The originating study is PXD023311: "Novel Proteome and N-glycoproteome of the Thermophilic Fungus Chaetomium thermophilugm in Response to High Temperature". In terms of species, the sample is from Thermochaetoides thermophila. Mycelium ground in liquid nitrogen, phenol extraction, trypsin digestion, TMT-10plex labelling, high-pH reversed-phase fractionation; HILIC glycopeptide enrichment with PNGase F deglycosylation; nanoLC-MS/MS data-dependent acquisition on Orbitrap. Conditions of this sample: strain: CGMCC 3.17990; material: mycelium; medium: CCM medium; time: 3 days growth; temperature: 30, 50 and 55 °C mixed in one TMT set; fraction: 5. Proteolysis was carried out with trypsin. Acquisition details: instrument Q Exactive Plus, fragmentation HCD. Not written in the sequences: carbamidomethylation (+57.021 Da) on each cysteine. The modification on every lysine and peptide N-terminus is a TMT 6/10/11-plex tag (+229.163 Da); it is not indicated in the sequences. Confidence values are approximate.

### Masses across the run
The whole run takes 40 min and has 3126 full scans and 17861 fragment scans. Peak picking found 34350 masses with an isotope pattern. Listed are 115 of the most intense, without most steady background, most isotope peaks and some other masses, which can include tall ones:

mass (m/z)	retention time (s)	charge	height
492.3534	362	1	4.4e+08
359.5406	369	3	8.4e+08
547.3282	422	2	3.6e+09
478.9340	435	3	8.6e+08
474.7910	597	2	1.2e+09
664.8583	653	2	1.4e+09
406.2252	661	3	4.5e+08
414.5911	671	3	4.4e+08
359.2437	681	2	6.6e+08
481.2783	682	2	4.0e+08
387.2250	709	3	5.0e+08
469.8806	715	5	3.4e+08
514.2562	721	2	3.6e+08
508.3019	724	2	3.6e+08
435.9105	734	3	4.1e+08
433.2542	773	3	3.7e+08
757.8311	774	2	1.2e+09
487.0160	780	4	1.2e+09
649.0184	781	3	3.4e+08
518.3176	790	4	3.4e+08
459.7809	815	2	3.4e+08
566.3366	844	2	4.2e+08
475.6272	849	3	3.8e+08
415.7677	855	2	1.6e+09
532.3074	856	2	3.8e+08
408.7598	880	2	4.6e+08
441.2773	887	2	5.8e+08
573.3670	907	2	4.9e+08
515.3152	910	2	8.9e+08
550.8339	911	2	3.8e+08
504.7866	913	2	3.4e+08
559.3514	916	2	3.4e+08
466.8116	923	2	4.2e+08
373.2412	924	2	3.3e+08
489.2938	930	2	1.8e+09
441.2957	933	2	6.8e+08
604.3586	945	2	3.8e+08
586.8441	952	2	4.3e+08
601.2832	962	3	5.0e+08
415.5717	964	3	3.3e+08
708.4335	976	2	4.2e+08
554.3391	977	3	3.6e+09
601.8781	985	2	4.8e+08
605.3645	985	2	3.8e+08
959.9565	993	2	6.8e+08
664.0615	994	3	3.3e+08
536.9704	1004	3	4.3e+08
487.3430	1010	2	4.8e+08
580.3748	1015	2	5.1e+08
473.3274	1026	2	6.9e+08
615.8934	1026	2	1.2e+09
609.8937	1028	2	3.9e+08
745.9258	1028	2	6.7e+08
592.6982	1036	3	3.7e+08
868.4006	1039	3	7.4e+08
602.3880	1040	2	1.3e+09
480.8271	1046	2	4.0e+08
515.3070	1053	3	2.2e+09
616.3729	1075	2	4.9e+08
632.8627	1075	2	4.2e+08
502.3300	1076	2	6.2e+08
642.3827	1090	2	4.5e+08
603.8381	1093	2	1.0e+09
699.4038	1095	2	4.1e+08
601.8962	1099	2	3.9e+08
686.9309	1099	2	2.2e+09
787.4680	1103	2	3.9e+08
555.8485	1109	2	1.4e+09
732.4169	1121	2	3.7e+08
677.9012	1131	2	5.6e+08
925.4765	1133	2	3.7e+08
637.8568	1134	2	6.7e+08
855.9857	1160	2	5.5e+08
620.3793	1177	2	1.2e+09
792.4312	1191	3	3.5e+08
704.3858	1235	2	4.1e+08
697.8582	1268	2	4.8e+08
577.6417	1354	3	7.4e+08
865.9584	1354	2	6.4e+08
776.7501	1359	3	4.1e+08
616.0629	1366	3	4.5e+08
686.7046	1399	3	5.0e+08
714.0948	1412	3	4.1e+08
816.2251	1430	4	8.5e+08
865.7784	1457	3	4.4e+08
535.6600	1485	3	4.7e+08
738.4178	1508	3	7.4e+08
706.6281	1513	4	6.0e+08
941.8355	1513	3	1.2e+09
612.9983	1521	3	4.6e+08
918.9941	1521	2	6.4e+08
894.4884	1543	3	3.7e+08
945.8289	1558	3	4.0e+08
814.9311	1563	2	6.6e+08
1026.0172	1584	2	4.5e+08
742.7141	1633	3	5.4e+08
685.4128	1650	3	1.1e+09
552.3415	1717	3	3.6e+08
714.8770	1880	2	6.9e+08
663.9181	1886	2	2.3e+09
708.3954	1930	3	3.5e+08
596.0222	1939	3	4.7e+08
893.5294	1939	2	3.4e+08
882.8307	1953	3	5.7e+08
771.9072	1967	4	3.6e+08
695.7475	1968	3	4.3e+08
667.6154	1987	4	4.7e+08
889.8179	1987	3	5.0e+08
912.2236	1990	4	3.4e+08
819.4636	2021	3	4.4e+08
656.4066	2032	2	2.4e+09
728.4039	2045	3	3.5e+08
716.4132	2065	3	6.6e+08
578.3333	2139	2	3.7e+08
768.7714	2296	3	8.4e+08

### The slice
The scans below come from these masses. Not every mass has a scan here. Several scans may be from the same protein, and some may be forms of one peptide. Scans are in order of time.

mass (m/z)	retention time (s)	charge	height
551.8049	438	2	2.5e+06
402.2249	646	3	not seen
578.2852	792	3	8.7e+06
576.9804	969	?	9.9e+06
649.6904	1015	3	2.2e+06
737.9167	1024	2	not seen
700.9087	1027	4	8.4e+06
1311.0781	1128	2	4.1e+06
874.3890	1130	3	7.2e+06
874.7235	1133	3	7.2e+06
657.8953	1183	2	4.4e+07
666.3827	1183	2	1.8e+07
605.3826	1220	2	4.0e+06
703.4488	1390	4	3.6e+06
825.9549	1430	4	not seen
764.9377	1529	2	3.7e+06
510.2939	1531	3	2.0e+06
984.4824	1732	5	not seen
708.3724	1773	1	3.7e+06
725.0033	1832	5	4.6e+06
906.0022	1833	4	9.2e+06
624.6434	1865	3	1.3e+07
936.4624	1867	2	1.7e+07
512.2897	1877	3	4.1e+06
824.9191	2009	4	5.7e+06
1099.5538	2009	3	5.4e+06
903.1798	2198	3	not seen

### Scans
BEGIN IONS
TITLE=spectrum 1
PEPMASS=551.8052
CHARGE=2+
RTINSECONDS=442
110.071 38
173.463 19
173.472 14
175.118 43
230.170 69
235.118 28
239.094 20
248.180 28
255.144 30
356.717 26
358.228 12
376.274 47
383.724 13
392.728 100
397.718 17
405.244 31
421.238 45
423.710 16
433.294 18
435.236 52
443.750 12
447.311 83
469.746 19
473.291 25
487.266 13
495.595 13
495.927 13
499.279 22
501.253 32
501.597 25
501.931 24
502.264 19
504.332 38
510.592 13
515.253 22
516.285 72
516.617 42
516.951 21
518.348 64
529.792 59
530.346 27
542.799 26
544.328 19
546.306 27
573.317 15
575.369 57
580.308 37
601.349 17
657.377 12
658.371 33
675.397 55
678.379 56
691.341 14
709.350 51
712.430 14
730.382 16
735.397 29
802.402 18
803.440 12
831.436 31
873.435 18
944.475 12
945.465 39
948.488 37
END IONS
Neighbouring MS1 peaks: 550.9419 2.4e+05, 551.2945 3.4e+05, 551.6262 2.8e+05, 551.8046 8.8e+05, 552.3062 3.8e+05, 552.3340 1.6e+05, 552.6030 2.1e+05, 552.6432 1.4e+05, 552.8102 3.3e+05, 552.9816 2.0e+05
Leading candidate: AGSTPSTPR
How sure: high
From: Transcription initiation factor TFIID subunit 4 (CTHT_0006710, G0RYH5, Chaetomium thermophilum)
Annotated peaks:
175.12  y1
802.40  y8
358.23  b2
546.31  b4
831.44  b7
255.14  y2-NH3
803.44  a7
542.80  precursor-H2O^2
230.17  cleaved tag

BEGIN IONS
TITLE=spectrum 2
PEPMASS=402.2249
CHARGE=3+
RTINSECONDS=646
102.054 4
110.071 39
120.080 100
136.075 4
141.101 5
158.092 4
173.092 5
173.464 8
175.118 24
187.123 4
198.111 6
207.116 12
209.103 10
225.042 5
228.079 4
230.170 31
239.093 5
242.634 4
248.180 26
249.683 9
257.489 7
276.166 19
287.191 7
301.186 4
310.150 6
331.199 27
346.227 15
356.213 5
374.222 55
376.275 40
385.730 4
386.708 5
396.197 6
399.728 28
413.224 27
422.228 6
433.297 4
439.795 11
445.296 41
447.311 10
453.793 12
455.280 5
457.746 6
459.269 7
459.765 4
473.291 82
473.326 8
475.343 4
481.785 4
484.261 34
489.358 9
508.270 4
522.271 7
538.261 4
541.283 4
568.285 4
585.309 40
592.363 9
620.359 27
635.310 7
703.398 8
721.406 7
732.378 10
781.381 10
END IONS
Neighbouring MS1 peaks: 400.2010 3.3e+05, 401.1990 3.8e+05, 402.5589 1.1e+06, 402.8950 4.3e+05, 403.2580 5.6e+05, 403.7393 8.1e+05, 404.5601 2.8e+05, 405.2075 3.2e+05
Leading candidate: GSVFTAHTR
How sure: very high
From: 60S ribosomal protein L2-like protein (CTHT_0023090, G0S4P8, Chaetomium thermophilum)
Annotated peaks:
175.12  y1
276.17  y2
413.22  y3
207.12  y3^2
484.26  y4
242.63  y4^2
585.31  y5
732.38  y6
287.19  b1
374.22  b2
473.29  b3
620.36  b4
721.41  b5
158.09  y1-NH3
396.20  y3-NH3
198.11  y3-H2O^2
568.29  y5-NH3
356.21  b2-H2O
455.28  b3-H2O
703.40  b5-H2O
346.23  a2
445.30  a3
592.36  a4
173.09  internal TA
209.10  internal AH
310.15  internal TAH
110.07  immonium H
120.08  immonium F
230.17  cleaved tag

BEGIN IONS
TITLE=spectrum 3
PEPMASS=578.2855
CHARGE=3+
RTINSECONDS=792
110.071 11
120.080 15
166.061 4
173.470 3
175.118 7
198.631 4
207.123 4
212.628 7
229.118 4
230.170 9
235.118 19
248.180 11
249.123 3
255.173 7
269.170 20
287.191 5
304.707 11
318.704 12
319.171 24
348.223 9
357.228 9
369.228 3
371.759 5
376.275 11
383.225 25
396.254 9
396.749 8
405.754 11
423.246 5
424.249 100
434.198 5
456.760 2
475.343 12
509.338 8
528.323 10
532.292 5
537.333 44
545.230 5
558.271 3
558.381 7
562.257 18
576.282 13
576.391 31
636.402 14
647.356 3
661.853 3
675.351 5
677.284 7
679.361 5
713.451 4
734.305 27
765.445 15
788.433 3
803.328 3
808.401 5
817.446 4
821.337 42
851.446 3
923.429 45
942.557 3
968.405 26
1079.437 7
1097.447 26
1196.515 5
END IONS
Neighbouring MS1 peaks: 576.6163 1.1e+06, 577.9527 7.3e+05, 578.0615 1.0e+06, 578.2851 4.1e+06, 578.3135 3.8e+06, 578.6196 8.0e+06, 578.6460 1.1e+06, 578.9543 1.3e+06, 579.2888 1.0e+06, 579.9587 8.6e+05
Leading candidate: GHIVEFSGDQDGSR
How sure: very high
From: Pumilio homology domain family member 3 (CTHT_0023280, G0S4R7, Chaetomium thermophilum)
Annotated peaks:
175.12  y1
319.17  y3
434.20  y4
562.26  y5
677.28  y6
734.31  y7
821.34  y8
968.41  y9
1097.45  y10
1196.52  y11
287.19  b1
424.25  b2
212.63  b2^2
537.33  b3
269.17  b3^2
636.40  b4
318.70  b4^2
765.45  b5
383.23  b5^2
456.76  b6^2
545.23  y5-NH3
803.33  y8-H2O
1079.44  y10-H2O
396.25  a2
509.34  a3
229.12  internal VE
110.07  immonium H
120.08  immonium F
230.17  cleaved tag
Likely interfering peptide: GTGSFEDPHTVK, charge 3, m/z 578.31; its peaks: y1 376.28, y2 475.34, b4 532.29, y3 576.39, b5 679.36, y4 713.45, b6 808.40, b7 923.43

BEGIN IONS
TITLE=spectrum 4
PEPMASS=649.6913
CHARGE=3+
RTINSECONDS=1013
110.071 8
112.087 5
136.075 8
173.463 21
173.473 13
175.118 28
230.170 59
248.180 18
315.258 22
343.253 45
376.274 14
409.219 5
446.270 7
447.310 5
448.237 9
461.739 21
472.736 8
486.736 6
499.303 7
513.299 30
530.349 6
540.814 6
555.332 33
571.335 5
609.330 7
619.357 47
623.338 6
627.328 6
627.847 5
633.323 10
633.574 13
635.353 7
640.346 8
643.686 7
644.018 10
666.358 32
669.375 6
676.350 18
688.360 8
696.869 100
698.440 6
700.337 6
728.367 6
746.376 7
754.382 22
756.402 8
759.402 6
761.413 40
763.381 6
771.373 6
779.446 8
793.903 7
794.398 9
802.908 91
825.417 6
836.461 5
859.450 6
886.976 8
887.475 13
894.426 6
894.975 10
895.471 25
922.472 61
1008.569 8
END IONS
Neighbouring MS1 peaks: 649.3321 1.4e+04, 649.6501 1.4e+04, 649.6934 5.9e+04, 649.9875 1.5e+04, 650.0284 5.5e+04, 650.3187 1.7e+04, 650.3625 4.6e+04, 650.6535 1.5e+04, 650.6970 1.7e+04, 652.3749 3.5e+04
Leading candidate: VPTN[Deamidated]NLRPPTSGGPPGR
How sure: very low
Next best: VPTNN[Deamidated]LRPPTSGGPPGR, very low
Localization is not certain.
From: Chitin synthase-like protein (CTHT_0049020, G0SB61, Chaetomium thermophilum), if the peptide is right
Annotated peaks, taking the likeliest candidate:
175.12  y1
728.37  y8
825.42  y9
922.47  y10
461.74  y10^2
756.40  b5
513.30  b7^2
761.41  b13^2
886.98  b16^2
409.22  y4-NH3
1008.57  b7-NH3
643.69  precursor-H2O^3
644.02  precursor-NH3^3
112.09  immonium R-NH3
230.17  cleaved tag
887.48  b16^2 iso1

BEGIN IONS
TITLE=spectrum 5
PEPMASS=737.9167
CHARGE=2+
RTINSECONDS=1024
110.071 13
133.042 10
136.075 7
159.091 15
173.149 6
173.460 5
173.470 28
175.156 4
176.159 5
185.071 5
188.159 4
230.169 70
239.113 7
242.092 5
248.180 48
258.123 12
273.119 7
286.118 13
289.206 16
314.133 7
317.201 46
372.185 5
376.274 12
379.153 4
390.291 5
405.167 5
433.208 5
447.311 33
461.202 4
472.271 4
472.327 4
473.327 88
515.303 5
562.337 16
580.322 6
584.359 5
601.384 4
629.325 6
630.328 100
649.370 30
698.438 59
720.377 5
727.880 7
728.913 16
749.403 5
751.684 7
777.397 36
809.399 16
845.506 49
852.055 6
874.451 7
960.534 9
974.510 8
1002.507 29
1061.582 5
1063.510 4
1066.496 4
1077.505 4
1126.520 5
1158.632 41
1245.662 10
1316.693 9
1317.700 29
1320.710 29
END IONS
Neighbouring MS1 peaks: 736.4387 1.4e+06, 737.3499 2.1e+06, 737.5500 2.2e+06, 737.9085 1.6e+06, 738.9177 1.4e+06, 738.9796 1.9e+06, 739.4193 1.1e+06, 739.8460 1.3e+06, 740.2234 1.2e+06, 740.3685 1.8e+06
Leading candidate: SPTDFPQPK
How sure: very high
From: Transcription initiation factor TFIID subunit 4 (CTHT_0006710, G0RYH5, Chaetomium thermophilum)
Annotated peaks:
376.27  y1
473.33  y2
601.38  y3
698.44  y4
845.51  y5
960.53  y6
1061.58  y7
1158.63  y8
317.20  b1
515.30  b3
630.33  b4
777.40  b5
874.45  b6
1002.51  b7
584.36  y3-NH3
289.21  a1
749.40  a5
974.51  a7
728.91  precursor-H2O^2
314.13  internal PTD
461.20  internal PTDF
230.17  cleaved tag

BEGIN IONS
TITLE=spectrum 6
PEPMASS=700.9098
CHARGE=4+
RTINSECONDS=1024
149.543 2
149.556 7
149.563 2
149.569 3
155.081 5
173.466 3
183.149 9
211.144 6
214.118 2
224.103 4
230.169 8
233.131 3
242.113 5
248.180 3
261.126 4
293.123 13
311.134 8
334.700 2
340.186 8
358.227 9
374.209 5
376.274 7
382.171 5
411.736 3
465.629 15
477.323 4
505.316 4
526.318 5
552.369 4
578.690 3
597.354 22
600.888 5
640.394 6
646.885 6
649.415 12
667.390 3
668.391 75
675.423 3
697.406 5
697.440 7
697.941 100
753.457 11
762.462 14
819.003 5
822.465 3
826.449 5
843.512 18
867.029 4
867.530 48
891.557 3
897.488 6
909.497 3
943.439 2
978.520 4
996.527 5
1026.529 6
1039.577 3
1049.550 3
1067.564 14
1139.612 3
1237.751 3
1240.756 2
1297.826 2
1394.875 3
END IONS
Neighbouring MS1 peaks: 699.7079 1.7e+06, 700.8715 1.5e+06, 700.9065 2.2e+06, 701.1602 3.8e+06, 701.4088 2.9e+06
Leading candidate: not identified

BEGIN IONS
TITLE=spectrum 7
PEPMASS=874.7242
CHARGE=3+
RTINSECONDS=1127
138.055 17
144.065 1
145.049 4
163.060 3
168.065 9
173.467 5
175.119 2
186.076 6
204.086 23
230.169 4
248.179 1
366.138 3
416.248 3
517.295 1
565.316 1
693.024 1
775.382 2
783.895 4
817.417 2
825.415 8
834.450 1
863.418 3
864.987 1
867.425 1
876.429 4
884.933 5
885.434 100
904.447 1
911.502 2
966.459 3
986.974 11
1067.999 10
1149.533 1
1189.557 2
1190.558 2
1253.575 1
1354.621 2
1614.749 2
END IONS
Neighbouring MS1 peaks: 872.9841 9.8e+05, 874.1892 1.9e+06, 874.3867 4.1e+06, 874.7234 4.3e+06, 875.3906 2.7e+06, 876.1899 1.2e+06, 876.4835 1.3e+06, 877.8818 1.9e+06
Leading candidate: WTGGWSATN[Glycan:HexNAc2Hex4]TTR with an M+1 precursor
How sure: high
From: Serine-type peptidase-like protein (CTHT_0045610, G0S9E9, Chaetomium thermophilum)
Annotated peaks:
175.12  y1
416.25  b1
517.30  b2
817.42  b5
904.45  b6
138.06  oxonium HexNAc fragment
144.07  oxonium HexNAc fragment
168.07  oxonium HexNAc-2H2O
186.08  oxonium HexNAc-H2O
204.09  oxonium HexNAc
366.14  oxonium HexHexNAc
783.90  Y0^2
885.43  Y1^2
986.97  Y2^2
1068.00  Y3^2
230.17  cleaved tag

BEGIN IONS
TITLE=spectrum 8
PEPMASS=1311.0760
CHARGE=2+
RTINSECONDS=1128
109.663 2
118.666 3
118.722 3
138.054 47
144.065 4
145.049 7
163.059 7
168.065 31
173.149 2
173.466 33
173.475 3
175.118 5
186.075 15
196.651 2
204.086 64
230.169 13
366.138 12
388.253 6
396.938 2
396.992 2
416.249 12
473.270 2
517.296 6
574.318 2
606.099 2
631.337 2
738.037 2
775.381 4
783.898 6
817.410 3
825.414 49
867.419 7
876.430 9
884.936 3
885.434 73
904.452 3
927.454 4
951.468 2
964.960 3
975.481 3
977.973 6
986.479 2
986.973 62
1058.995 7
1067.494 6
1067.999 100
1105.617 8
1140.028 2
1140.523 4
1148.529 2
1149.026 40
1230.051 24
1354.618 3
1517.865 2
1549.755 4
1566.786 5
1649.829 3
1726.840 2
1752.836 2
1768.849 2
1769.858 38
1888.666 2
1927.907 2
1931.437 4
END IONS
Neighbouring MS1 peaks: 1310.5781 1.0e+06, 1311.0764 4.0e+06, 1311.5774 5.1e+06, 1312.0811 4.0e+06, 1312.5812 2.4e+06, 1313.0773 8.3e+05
Leading candidate: WTGGWSATN[Glycan:HexNAc2Hex4]TTR
How sure: high
From: Serine-type peptidase-like protein (CTHT_0045610, G0S9E9, Chaetomium thermophilum)
Annotated peaks:
175.12  y1
416.25  b1
517.30  b2
574.32  b3
631.34  b4
817.41  b5
904.45  b6
975.48  b7
388.25  a1
138.05  oxonium HexNAc fragment
144.07  oxonium HexNAc fragment
168.07  oxonium HexNAc-2H2O
186.08  oxonium HexNAc-H2O
204.09  oxonium HexNAc
366.14  oxonium HexHexNAc
783.90  Y0^2
885.43  Y1^2
986.97  Y2^2
1068.00  Y3^2
1149.03  Y4^2
1230.05  Y5^2
1566.79  Y0
1769.86  Y1
230.17  cleaved tag

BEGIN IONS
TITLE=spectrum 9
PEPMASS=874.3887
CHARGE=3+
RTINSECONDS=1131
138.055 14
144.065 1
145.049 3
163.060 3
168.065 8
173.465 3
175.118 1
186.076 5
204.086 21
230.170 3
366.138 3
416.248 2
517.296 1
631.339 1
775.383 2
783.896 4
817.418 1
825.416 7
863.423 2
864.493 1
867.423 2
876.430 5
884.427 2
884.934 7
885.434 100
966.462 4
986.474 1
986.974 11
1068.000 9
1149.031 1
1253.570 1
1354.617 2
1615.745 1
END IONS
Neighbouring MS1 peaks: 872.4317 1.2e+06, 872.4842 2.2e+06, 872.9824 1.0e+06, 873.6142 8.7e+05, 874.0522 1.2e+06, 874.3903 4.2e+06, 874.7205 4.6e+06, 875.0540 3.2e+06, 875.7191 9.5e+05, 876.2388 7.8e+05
Leading candidate: WTGGWSATN[Glycan:HexNAc2Hex4]TTR
How sure: high
From: Serine-type peptidase-like protein (CTHT_0045610, G0S9E9, Chaetomium thermophilum)
Annotated peaks:
175.12  y1
416.25  b1
517.30  b2
631.34  b4
817.42  b5
138.06  oxonium HexNAc fragment
144.07  oxonium HexNAc fragment
168.07  oxonium HexNAc-2H2O
186.08  oxonium HexNAc-H2O
204.09  oxonium HexNAc
366.14  oxonium HexHexNAc
783.90  Y0^2
885.43  Y1^2
986.97  Y2^2
1068.00  Y3^2
1149.03  Y4^2
230.17  cleaved tag

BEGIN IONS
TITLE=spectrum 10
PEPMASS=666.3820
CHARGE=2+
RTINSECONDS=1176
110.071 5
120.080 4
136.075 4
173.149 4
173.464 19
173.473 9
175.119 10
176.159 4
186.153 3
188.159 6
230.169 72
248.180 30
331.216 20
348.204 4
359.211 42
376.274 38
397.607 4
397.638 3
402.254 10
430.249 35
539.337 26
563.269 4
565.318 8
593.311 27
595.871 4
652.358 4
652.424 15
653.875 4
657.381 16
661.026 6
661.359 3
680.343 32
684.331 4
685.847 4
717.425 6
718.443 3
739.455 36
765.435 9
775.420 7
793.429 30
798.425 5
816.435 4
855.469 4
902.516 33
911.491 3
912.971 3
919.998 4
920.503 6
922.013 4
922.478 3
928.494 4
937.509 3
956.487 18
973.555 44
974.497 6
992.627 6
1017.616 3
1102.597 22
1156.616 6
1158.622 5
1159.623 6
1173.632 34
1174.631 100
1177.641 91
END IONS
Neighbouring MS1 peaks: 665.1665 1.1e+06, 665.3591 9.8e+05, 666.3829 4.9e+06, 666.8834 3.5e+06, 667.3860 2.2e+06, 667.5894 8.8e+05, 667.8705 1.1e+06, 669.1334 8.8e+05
Leading candidate: EAYSLYK
How sure: very high
From: Chitin synthase-like protein (CTHT_0049020, G0SB61, Chaetomium thermophilum)
Annotated peaks:
376.27  y1
539.34  y2
652.42  y3
739.46  y4
902.52  y5
973.56  y6
359.21  b1
430.25  b2
593.31  b3
680.34  b4
793.43  b5
956.49  b6
775.42  b5-H2O
331.22  a1
402.25  a2
565.32  a3
765.44  a5
928.49  a6
657.38  precursor-H2O^2
136.08  immonium Y
230.17  cleaved tag

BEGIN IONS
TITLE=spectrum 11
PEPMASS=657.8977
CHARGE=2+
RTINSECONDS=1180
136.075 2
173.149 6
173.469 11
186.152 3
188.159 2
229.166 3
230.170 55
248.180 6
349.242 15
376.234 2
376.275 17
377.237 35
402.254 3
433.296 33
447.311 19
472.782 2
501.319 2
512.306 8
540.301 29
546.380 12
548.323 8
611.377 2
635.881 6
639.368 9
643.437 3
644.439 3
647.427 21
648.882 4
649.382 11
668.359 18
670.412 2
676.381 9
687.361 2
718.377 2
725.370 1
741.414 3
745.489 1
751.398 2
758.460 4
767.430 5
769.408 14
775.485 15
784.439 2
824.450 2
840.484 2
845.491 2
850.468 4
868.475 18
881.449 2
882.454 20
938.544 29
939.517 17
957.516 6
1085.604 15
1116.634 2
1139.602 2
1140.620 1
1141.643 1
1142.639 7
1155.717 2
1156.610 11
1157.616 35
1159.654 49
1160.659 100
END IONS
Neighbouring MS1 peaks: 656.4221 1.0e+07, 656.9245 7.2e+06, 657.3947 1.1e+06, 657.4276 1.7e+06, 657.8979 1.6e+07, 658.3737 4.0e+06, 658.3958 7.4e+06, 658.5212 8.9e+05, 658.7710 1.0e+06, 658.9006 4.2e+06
Leading candidate: FYQTVAK
How sure: high
From: Putative cytoplasm protein (CTHT_0055190, G0SBY0, Chaetomium thermophilum)
Annotated peaks:
376.28  y1
447.31  y2
546.38  y3
647.43  y4
775.49  y5
938.54  y6
377.24  b1
540.30  b2
668.36  b3
769.41  b4
868.48  b5
939.52  b6
758.46  y5-NH3
751.40  b4-H2O
850.47  b5-H2O
349.24  a1
512.31  a2
741.41  a4
840.48  a5
648.88  precursor-H2O^2
649.38  precursor-NH3^2
136.08  immonium Y
230.17  cleaved tag
Likely interfering peptide: FYVQDGK, charge 2, m/z 657.87; its peaks: y2 433.30, y3 548.32, b3 639.37, y4 676.38, b4 767.43, b5 882.45

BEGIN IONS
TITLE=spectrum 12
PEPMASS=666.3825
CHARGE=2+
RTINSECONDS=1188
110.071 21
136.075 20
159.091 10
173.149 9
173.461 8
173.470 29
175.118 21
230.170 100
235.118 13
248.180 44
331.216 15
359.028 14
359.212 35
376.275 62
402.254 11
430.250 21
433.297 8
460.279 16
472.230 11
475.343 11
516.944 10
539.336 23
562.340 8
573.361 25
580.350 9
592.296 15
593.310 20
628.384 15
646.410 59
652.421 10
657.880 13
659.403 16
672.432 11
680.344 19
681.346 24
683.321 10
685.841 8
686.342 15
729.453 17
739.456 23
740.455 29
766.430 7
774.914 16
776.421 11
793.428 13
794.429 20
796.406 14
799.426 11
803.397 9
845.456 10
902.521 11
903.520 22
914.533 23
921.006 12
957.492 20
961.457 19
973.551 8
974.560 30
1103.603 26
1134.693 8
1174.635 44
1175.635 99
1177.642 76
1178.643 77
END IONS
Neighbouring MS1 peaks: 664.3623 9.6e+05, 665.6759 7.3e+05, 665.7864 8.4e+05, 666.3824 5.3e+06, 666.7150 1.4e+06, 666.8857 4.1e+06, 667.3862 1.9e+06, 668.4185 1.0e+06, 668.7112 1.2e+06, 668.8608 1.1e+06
The same precursor as scan 10 and at about the same time. Shared peaks include that scan's b4, b5, y1, y2, y3, y4, y5 and y6.
Leading candidate: EAYSLYK
How sure: very high
From: Chitin synthase-like protein (CTHT_0049020, G0SB61, Chaetomium thermophilum)
Annotated peaks:
376.28  y1
539.34  y2
652.42  y3
739.46  y4
902.52  y5
973.55  y6
359.21  b1
430.25  b2
593.31  b3
680.34  b4
793.43  b5
331.22  a1
402.25  a2
136.08  immonium Y
230.17  cleaved tag

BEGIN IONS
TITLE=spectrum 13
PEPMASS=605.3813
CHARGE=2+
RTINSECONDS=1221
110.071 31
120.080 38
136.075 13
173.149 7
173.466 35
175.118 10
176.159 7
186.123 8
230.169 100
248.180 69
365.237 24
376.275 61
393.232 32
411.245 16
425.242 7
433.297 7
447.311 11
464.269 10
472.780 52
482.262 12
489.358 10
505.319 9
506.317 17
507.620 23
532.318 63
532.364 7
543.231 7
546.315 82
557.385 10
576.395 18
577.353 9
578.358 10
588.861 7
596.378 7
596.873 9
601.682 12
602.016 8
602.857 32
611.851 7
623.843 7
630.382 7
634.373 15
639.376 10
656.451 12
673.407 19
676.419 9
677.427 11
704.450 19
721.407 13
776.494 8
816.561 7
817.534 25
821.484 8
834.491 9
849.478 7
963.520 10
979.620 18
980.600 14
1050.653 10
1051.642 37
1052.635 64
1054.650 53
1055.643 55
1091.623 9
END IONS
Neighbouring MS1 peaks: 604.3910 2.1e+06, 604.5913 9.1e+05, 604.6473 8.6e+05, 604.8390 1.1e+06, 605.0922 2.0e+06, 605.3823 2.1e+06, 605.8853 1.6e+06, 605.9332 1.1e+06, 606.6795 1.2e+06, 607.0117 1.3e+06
Leading candidate: YLASLGK
How sure: moderate
From: tripeptidyl-peptidase II (CTHT_0000860, G0RYW9, Chaetomium thermophilum), if the peptide is right
Annotated peaks:
376.28  y1
433.30  y2
704.45  y5
817.53  y6
393.23  b1
506.32  b2
577.35  b3
834.49  b6
365.24  a1
596.38  precursor-H2O^2
596.87  precursor-NH3^2
136.08  immonium Y
230.17  cleaved tag

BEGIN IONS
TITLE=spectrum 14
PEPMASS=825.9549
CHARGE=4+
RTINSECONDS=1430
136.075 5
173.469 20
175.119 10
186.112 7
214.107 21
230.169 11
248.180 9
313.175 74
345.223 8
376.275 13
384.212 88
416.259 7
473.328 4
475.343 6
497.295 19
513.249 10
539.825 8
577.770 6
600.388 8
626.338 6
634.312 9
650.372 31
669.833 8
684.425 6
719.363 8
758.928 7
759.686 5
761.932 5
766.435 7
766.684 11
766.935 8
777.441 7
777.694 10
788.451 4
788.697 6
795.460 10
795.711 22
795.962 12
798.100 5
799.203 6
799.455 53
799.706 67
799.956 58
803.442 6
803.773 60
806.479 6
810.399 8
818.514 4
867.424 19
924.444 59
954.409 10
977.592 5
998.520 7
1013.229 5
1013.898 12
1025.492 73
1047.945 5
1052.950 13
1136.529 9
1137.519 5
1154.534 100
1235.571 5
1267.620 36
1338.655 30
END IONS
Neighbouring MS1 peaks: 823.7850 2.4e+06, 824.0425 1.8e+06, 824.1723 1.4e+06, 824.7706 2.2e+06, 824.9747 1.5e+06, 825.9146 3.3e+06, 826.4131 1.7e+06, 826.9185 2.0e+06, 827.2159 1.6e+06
Leading candidate: unidentified

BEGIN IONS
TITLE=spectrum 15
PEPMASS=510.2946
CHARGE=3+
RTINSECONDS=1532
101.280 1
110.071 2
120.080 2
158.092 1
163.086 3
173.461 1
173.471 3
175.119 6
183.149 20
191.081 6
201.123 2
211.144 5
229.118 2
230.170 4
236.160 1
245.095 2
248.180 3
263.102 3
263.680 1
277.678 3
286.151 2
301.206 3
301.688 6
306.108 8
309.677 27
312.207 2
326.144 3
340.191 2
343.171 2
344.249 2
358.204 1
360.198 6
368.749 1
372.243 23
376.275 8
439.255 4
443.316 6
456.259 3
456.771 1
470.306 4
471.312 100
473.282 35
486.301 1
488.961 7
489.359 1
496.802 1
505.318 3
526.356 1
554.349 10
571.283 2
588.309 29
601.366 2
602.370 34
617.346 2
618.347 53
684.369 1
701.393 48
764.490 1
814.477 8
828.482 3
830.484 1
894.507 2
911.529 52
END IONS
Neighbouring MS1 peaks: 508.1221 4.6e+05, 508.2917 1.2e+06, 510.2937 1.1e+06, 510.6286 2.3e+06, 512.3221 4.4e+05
Leading candidate: AAVM[Oxidation]PLLDLGQR
How sure: very high
From: Uncharacterized protein (CTHT_0052320, G0SDM6, Chaetomium thermophilum)
Annotated peaks:
175.12  y1
360.20  y3
473.28  y4
588.31  y5
701.39  y6
814.48  y7
911.53  y8
301.21  b1
372.24  b2
471.31  b3
618.35  b4
828.48  b6
158.09  y1-NH3
286.15  y2-NH3
343.17  y3-NH3
456.26  y4-NH3
571.28  y5-NH3
684.37  y6-NH3
894.51  y8-NH3
554.35  b4-CH4SO
764.49  b6-CH4SO
344.25  a2
443.32  a3
488.96  precursor-CH4SO^3
183.15  internal PL-CO
201.12  internal LD-CO
211.14  internal PL
229.12  internal LD
245.10  internal M[Oxidation]P
439.26  internal PLLD
230.17  cleaved tag

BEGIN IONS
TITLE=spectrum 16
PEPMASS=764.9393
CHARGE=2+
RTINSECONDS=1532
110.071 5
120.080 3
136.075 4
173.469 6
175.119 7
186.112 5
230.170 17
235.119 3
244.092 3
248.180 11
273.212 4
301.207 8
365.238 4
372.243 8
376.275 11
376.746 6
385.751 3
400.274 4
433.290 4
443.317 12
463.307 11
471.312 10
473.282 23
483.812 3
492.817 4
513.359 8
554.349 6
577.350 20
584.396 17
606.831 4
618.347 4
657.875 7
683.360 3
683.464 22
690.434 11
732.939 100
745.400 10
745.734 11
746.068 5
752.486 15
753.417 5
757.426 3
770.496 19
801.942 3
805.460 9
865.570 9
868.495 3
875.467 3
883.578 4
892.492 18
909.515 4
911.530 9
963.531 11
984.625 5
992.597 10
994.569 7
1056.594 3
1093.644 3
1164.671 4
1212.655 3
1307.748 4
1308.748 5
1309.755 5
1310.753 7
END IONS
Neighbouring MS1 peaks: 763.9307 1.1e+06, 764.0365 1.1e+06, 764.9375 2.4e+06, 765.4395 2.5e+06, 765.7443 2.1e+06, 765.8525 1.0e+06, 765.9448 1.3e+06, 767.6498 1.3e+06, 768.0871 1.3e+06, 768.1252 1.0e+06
The same neutral mass as scan 15, in a different charge state and at about the same time. Shared peaks include that scan's b1, b2, b3, b4, y1, y4 and y8.
Leading candidate: AAVM[Oxidation]PLLDLGQR
How sure: very high
From: Uncharacterized protein (CTHT_0052320, G0SDM6, Chaetomium thermophilum)
Annotated peaks:
175.12  y1
473.28  y4
911.53  y8
301.21  b1
372.24  b2
471.31  b3
618.35  b4
1056.59  b8
994.57  y9-CH4SO
1164.67  y11-CH4SO
554.35  b4-CH4SO
992.60  b8-CH4SO
273.21  a1
443.32  a3
732.94  precursor-CH4SO^2
230.17  cleaved tag

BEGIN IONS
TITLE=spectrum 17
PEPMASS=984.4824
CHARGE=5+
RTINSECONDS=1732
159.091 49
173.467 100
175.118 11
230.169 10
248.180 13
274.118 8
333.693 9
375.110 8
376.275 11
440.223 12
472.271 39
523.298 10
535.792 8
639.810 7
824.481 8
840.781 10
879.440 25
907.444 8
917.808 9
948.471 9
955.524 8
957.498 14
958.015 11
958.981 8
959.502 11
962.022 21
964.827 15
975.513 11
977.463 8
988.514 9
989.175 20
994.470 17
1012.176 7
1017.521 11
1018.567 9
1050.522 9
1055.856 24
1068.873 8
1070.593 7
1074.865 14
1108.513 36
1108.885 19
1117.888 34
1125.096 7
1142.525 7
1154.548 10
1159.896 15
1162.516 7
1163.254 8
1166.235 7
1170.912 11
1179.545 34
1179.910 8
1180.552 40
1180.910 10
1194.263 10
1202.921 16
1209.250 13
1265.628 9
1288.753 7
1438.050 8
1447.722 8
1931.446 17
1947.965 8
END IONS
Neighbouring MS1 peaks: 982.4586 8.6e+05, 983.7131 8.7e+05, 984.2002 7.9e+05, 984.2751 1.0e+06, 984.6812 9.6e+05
Leading candidate: no reliable match

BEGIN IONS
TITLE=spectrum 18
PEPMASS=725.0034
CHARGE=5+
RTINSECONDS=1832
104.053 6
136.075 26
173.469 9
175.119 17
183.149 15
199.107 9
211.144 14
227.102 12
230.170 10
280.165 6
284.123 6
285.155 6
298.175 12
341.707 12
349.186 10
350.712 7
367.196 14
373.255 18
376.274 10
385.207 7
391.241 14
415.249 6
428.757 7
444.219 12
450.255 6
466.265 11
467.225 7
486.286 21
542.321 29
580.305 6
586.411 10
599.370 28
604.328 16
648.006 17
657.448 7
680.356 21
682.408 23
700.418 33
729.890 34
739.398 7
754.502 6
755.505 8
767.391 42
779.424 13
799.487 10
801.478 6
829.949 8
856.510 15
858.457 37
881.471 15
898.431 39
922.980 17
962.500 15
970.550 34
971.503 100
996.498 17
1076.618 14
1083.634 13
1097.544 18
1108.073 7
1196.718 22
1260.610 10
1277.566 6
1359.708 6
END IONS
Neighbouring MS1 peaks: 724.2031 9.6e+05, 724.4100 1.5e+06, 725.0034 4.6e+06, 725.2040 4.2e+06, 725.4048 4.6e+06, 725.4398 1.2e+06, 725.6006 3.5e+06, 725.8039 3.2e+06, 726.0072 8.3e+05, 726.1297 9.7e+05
Leading candidate: NAALTVGNILPLSSVPEGTVVSNVEEKPGDR
How sure: very high
From: 60S ribosomal protein L2-like protein (CTHT_0023090, G0S4P8, Chaetomium thermophilum)
Annotated peaks:
175.12  y1
444.22  y4
801.48  y5
1359.71  y10
680.36  y10^2
729.89  y11^2
779.42  y12^2
829.95  y13^2
858.46  y14^2
922.98  y15^2
971.50  y16^2
648.01  y16^3
1108.07  y19^2
415.25  b2
486.29  b3
599.37  b4
700.42  b5
799.49  b6
856.51  b7
970.55  b8
1083.63  b9
1196.72  b10
962.50  y16-H2O^2
682.41  b5-H2O
183.15  internal LP-CO
199.11  internal PE-CO
211.14  internal LP
227.10  internal PE
280.17  internal PLS-H2O
284.12  internal PEG
285.16  internal GNI
298.18  internal PLS
385.21  internal PLSS
230.17  cleaved tag

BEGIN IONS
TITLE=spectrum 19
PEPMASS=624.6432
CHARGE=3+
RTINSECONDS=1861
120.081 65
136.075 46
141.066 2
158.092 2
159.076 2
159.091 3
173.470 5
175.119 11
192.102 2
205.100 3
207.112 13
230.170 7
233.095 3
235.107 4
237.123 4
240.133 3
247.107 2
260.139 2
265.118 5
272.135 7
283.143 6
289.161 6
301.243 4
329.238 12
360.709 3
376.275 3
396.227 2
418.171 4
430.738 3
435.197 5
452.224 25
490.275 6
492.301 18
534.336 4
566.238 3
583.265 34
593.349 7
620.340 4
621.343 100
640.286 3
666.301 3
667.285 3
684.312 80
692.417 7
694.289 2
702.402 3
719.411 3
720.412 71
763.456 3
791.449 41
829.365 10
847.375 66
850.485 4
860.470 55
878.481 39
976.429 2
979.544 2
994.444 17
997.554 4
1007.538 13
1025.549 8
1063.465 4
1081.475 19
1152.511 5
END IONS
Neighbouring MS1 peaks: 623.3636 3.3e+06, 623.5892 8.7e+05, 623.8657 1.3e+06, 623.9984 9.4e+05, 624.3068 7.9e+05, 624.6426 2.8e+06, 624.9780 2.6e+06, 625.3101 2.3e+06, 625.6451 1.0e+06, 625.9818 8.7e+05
Leading candidate: VYEVASFYTMYNR
How sure: very high
From: Uncharacterized protein (CTHT_0052320, G0SDM6, Chaetomium thermophilum)
Annotated peaks:
175.12  y1
289.16  y2
452.22  y3
583.27  y4
684.31  y5
847.38  y6
994.44  y7
1081.48  y8
1152.51  y9
329.24  b1
492.30  b2
621.34  b3
720.41  b4
791.45  b5
878.48  b6
1025.55  b7
158.09  y1-NH3
272.14  y2-NH3
435.20  y3-NH3
566.24  y4-NH3
666.30  y5-H2O
667.29  y5-NH3
829.37  y6-H2O
976.43  y7-H2O
1063.47  y8-H2O
702.40  b4-H2O
860.47  b6-H2O
1007.54  b7-H2O
301.24  a1
593.35  a3
692.42  a4
763.46  a5
850.49  a6
997.55  a7
141.07  internal AS-H2O
159.08  internal AS
205.10  internal TM-CO
207.11  internal SF-CO
233.10  internal TM
235.11  internal SF
237.12  internal YT-CO
247.11  internal YT-H2O
265.12  internal YT
120.08  immonium F
136.08  immonium Y
230.17  cleaved tag

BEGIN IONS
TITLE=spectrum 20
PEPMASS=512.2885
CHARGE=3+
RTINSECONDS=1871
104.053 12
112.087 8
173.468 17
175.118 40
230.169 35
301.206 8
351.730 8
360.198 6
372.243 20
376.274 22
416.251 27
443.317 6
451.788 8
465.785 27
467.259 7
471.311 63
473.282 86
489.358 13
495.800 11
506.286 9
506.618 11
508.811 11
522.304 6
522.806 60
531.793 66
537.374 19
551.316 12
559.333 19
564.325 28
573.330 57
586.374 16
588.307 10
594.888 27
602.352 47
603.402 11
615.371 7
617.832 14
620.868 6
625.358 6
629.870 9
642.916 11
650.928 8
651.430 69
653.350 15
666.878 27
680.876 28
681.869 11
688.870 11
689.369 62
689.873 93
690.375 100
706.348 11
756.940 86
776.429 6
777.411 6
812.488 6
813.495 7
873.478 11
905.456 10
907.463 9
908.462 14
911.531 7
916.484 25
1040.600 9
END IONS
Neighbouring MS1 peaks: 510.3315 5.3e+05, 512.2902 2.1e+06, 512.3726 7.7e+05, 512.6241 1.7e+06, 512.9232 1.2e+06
Relative to scan 16, the neutral mass is about 5.98 Da heavier. Recurring here: scan 16's b1, b2, b3, y1 and y4.
Leading candidate: AAVMPLLDLGQR plus a sodium ion in place of a proton (+21.982 Da), site not determined
How sure: high
From: Uncharacterized protein (CTHT_0052320, G0SDM6, Chaetomium thermophilum)
Annotated peaks:
175.12  y1
360.20  y3
473.28  y4
467.26  y8^2
617.83  y11^2
301.21  b1
372.24  b2
471.31  b3
602.35  b4
812.49  b6
706.35  y6-NH3
916.48  y8-NH3
443.32  a3
506.29  precursor-H2O^3
506.62  precursor-NH3^3
104.05  immonium M
112.09  immonium R-NH3
230.17  cleaved tag

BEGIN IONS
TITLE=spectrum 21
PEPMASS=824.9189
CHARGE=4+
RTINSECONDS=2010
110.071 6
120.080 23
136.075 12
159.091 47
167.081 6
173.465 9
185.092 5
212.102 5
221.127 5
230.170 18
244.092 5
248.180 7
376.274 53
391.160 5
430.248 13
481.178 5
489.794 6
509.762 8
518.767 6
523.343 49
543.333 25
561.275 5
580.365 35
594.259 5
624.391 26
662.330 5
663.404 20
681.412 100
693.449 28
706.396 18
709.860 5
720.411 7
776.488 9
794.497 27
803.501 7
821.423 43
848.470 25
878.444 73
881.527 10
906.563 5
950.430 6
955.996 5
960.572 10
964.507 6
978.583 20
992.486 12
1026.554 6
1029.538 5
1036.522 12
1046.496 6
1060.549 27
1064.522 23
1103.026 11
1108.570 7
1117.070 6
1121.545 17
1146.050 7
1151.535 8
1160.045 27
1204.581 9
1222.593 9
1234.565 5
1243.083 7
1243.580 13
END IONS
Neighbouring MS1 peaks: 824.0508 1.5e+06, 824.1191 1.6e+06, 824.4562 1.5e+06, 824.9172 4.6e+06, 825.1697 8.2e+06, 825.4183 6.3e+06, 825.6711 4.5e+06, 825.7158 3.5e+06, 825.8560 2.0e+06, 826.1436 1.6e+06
Leading candidate: AEIYN[Deamidated]GWGTFDQLIDHNNPSLGTFK
How sure: very high
From: Serine-type peptidase-like protein (CTHT_0045610, G0S9E9, Chaetomium thermophilum)
Annotated peaks:
376.27  y1
523.34  y2
624.39  y3
681.41  y4
794.50  y5
881.53  y6
978.58  y7
489.79  y7^2
964.51  y15^2
1117.07  y18^2
430.25  b2
543.33  b3
706.40  b4
821.42  b5
878.44  b6
1064.52  b7
1121.55  b8
1222.59  b9
1103.03  b17^2
1160.05  b18^2
663.40  y4-H2O
776.49  y5-H2O
960.57  y7-H2O
956.00  y15-NH3^2
1108.57  y18-NH3^2
1204.58  b9-H2O
1151.54  b18-NH3^2
1243.08  b20-H2O^2
1243.58  b20-NH3^2
1036.52  a7
167.08  internal PS-H2O
185.09  internal PS
212.10  internal NP
244.09  internal DQ
391.16  internal FDQ
481.18  internal DHNN
110.07  immonium H
120.08  immonium F
136.08  immonium Y
159.09  immonium W
230.17  cleaved tag

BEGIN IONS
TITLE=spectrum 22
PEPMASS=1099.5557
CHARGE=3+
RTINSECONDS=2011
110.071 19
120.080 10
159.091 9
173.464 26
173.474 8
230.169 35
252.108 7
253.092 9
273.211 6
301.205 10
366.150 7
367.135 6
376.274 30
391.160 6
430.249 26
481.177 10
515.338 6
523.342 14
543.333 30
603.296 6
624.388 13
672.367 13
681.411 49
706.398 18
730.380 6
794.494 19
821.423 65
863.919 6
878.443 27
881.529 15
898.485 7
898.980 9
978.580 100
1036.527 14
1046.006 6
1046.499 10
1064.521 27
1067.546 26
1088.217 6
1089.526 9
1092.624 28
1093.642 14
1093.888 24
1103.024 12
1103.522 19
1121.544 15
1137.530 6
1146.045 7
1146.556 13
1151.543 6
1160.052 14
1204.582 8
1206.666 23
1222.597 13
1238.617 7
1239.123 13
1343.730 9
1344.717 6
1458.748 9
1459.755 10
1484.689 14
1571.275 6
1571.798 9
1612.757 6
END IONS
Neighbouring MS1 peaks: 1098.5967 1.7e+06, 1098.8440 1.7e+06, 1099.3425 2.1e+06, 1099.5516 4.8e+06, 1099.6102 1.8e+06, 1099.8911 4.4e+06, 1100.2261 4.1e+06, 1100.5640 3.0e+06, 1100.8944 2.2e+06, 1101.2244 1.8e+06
Same neutral mass as scan 21, in a different charge state and at about the same time. Recurring here: scan 21's b18^2, y1, y2, y3, y4, y5, y6 and y7.
Leading candidate: AEIYN[Deamidated]GWGTFDQLIDHNNPSLGTFK
How sure: very high
From: Serine-type peptidase-like protein (CTHT_0045610, G0S9E9, Chaetomium thermophilum)
Annotated peaks:
376.27  y1
523.34  y2
624.39  y3
681.41  y4
794.49  y5
881.53  y6
978.58  y7
1092.62  y8
1206.67  y9
1343.73  y10
672.37  y10^2
1458.75  y11
1238.62  y20^2
301.21  b1
430.25  b2
543.33  b3
706.40  b4
821.42  b5
878.44  b6
1064.52  b7
1121.54  b8
1222.60  b9
1484.69  b11
1612.76  b12
1046.01  b16^2
1103.02  b17^2
1160.05  b18^2
898.49  y14-NH3^2
1046.50  b7-H2O
1103.52  b8-H2O
1204.58  b9-H2O
1151.54  b18-NH3^2
273.21  a1
515.34  a3
1036.53  a7
1093.89  precursor-NH3^3
252.11  internal HN
253.09  internal DH
366.15  internal HNN
367.14  internal DHN
391.16  internal FDQ
481.18  internal DHNN
110.07  immonium H
120.08  immonium F
159.09  immonium W
230.17  cleaved tag
898.98  y14-NH3^2 iso1
1239.12  y20^2 iso1
1459.76  y11 iso1

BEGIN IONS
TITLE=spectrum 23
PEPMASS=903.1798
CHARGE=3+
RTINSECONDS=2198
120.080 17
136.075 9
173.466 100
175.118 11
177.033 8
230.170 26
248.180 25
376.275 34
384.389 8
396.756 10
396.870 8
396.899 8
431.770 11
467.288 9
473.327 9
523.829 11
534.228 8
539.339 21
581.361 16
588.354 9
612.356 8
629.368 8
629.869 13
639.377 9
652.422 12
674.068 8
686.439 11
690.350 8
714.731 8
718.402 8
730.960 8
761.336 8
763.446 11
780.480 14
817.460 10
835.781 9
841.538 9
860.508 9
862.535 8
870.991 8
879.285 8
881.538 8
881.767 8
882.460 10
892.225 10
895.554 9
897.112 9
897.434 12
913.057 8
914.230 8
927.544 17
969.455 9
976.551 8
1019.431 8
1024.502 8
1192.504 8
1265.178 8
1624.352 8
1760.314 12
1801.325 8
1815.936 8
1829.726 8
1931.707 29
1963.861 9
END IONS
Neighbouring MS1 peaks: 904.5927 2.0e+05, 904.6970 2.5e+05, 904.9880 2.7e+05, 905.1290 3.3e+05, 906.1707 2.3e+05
Leading candidate: TLHPIAAIETVEQFFQIYK with an M+1 precursor
How sure: very high
From: Translation initiation factor (CTHT_0065560, G0SG98, Chaetomium thermophilum)
Annotated peaks:
376.28  y1
539.34  y2
652.42  y3
780.48  y4
927.54  y5
581.36  b3
862.54  b6
431.77  b6^2
467.29  b7^2
523.83  b8^2
588.35  b9^2
629.87  b10-H2O^2
120.08  immonium F
136.08  immonium Y
230.17  cleaved tag

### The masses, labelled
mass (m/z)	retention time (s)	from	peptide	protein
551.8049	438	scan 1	AGSTPSTPR	Transcription initiation factor TFIID subunit 4 (G0RYH5)
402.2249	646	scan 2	GSVFTAHTR	60S ribosomal protein L2-like protein (G0S4P8)
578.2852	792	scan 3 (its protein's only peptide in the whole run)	GHIVEFSGDQDGSR	Pumilio homology domain family member 3 (G0S4R7) (rests on one peptide)
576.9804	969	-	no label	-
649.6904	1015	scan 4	VPTN[Deamidated]NLRPPTSGGPPGR (only a guess)	Chitin synthase-like protein (G0SB61), if the peptide is right
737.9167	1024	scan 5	SPTDFPQPK	Transcription initiation factor TFIID subunit 4 (G0RYH5)
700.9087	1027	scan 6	no label	-
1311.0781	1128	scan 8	WTGGWSATN[Glycan:HexNAc2Hex4]TTR	Serine-type peptidase-like protein (G0S9E9)
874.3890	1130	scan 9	WTGGWSATN[Glycan:HexNAc2Hex4]TTR	Serine-type peptidase-like protein (G0S9E9)
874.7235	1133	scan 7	WTGGWSATN[Glycan:HexNAc2Hex4]TTR with an M+1 precursor	Serine-type peptidase-like protein (G0S9E9)
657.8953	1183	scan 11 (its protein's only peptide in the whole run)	FYQTVAK	Putative cytoplasm protein (G0SBY0) (rests on one peptide)
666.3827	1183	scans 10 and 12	EAYSLYK	Chitin synthase-like protein (G0SB61)
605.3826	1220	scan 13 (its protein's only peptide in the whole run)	YLASLGK (uncertain)	tripeptidyl-peptidase II (G0RYW9), if the peptide is right (rests on one peptide)
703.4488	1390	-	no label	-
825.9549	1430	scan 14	no label	-
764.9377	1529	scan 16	AAVM[Oxidation]PLLDLGQR	Uncharacterized protein (G0SDM6)
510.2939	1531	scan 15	AAVM[Oxidation]PLLDLGQR	Uncharacterized protein (G0SDM6)
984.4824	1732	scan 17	no label	-
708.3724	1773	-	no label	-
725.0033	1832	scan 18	NAALTVGNILPLSSVPEGTVVSNVEEKPGDR	60S ribosomal protein L2-like protein (G0S4P8)
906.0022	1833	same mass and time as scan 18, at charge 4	NAALTVGNILPLSSVPEGTVVSNVEEKPGDR	60S ribosomal protein L2-like protein (G0S4P8)
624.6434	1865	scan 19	VYEVASFYTMYNR	Uncharacterized protein (G0SDM6)
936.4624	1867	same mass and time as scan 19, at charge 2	VYEVASFYTMYNR	Uncharacterized protein (G0SDM6)
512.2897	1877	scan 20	AAVMPLLDLGQR + a sodium ion in place of a proton (+21.982 Da) (site open)	Uncharacterized protein (G0SDM6)
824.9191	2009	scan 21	AEIYN[Deamidated]GWGTFDQLIDHNNPSLGTFK	Serine-type peptidase-like protein (G0S9E9)
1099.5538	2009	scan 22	AEIYN[Deamidated]GWGTFDQLIDHNNPSLGTFK	Serine-type peptidase-like protein (G0S9E9)
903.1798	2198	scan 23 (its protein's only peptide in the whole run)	TLHPIAAIETVEQFFQIYK with an M+1 precursor	Translation initiation factor (G0SG98) (rests on one peptide)

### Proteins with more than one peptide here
- Scans 1 and 5: 2 peptides of Transcription initiation factor TFIID subunit 4 (CTHT_0006710, G0RYH5, Chaetomium thermophilum). These scans cover residues 410-418 and 643-651 of its 738 residues.
- Scans 2 and 18: 2 peptides of 60S ribosomal protein L2-like protein (CTHT_0023090, G0S4P8, Chaetomium thermophilum). These scans cover residues 13-21 and 93-123 of its 254 residues.
- Scans 7, 8, 9, 21 and 22: 2 peptides of Serine-type peptidase-like protein (CTHT_0045610, G0S9E9, Chaetomium thermophilum). These scans cover residues 45-69 and 453-464 of its 551 residues.
- Scans 15, 16, 19 and 20: 2 peptides of Uncharacterized protein (CTHT_0052320, G0SDM6, Chaetomium thermophilum). These scans cover residues 140-151 and 175-187 of its 318 residues.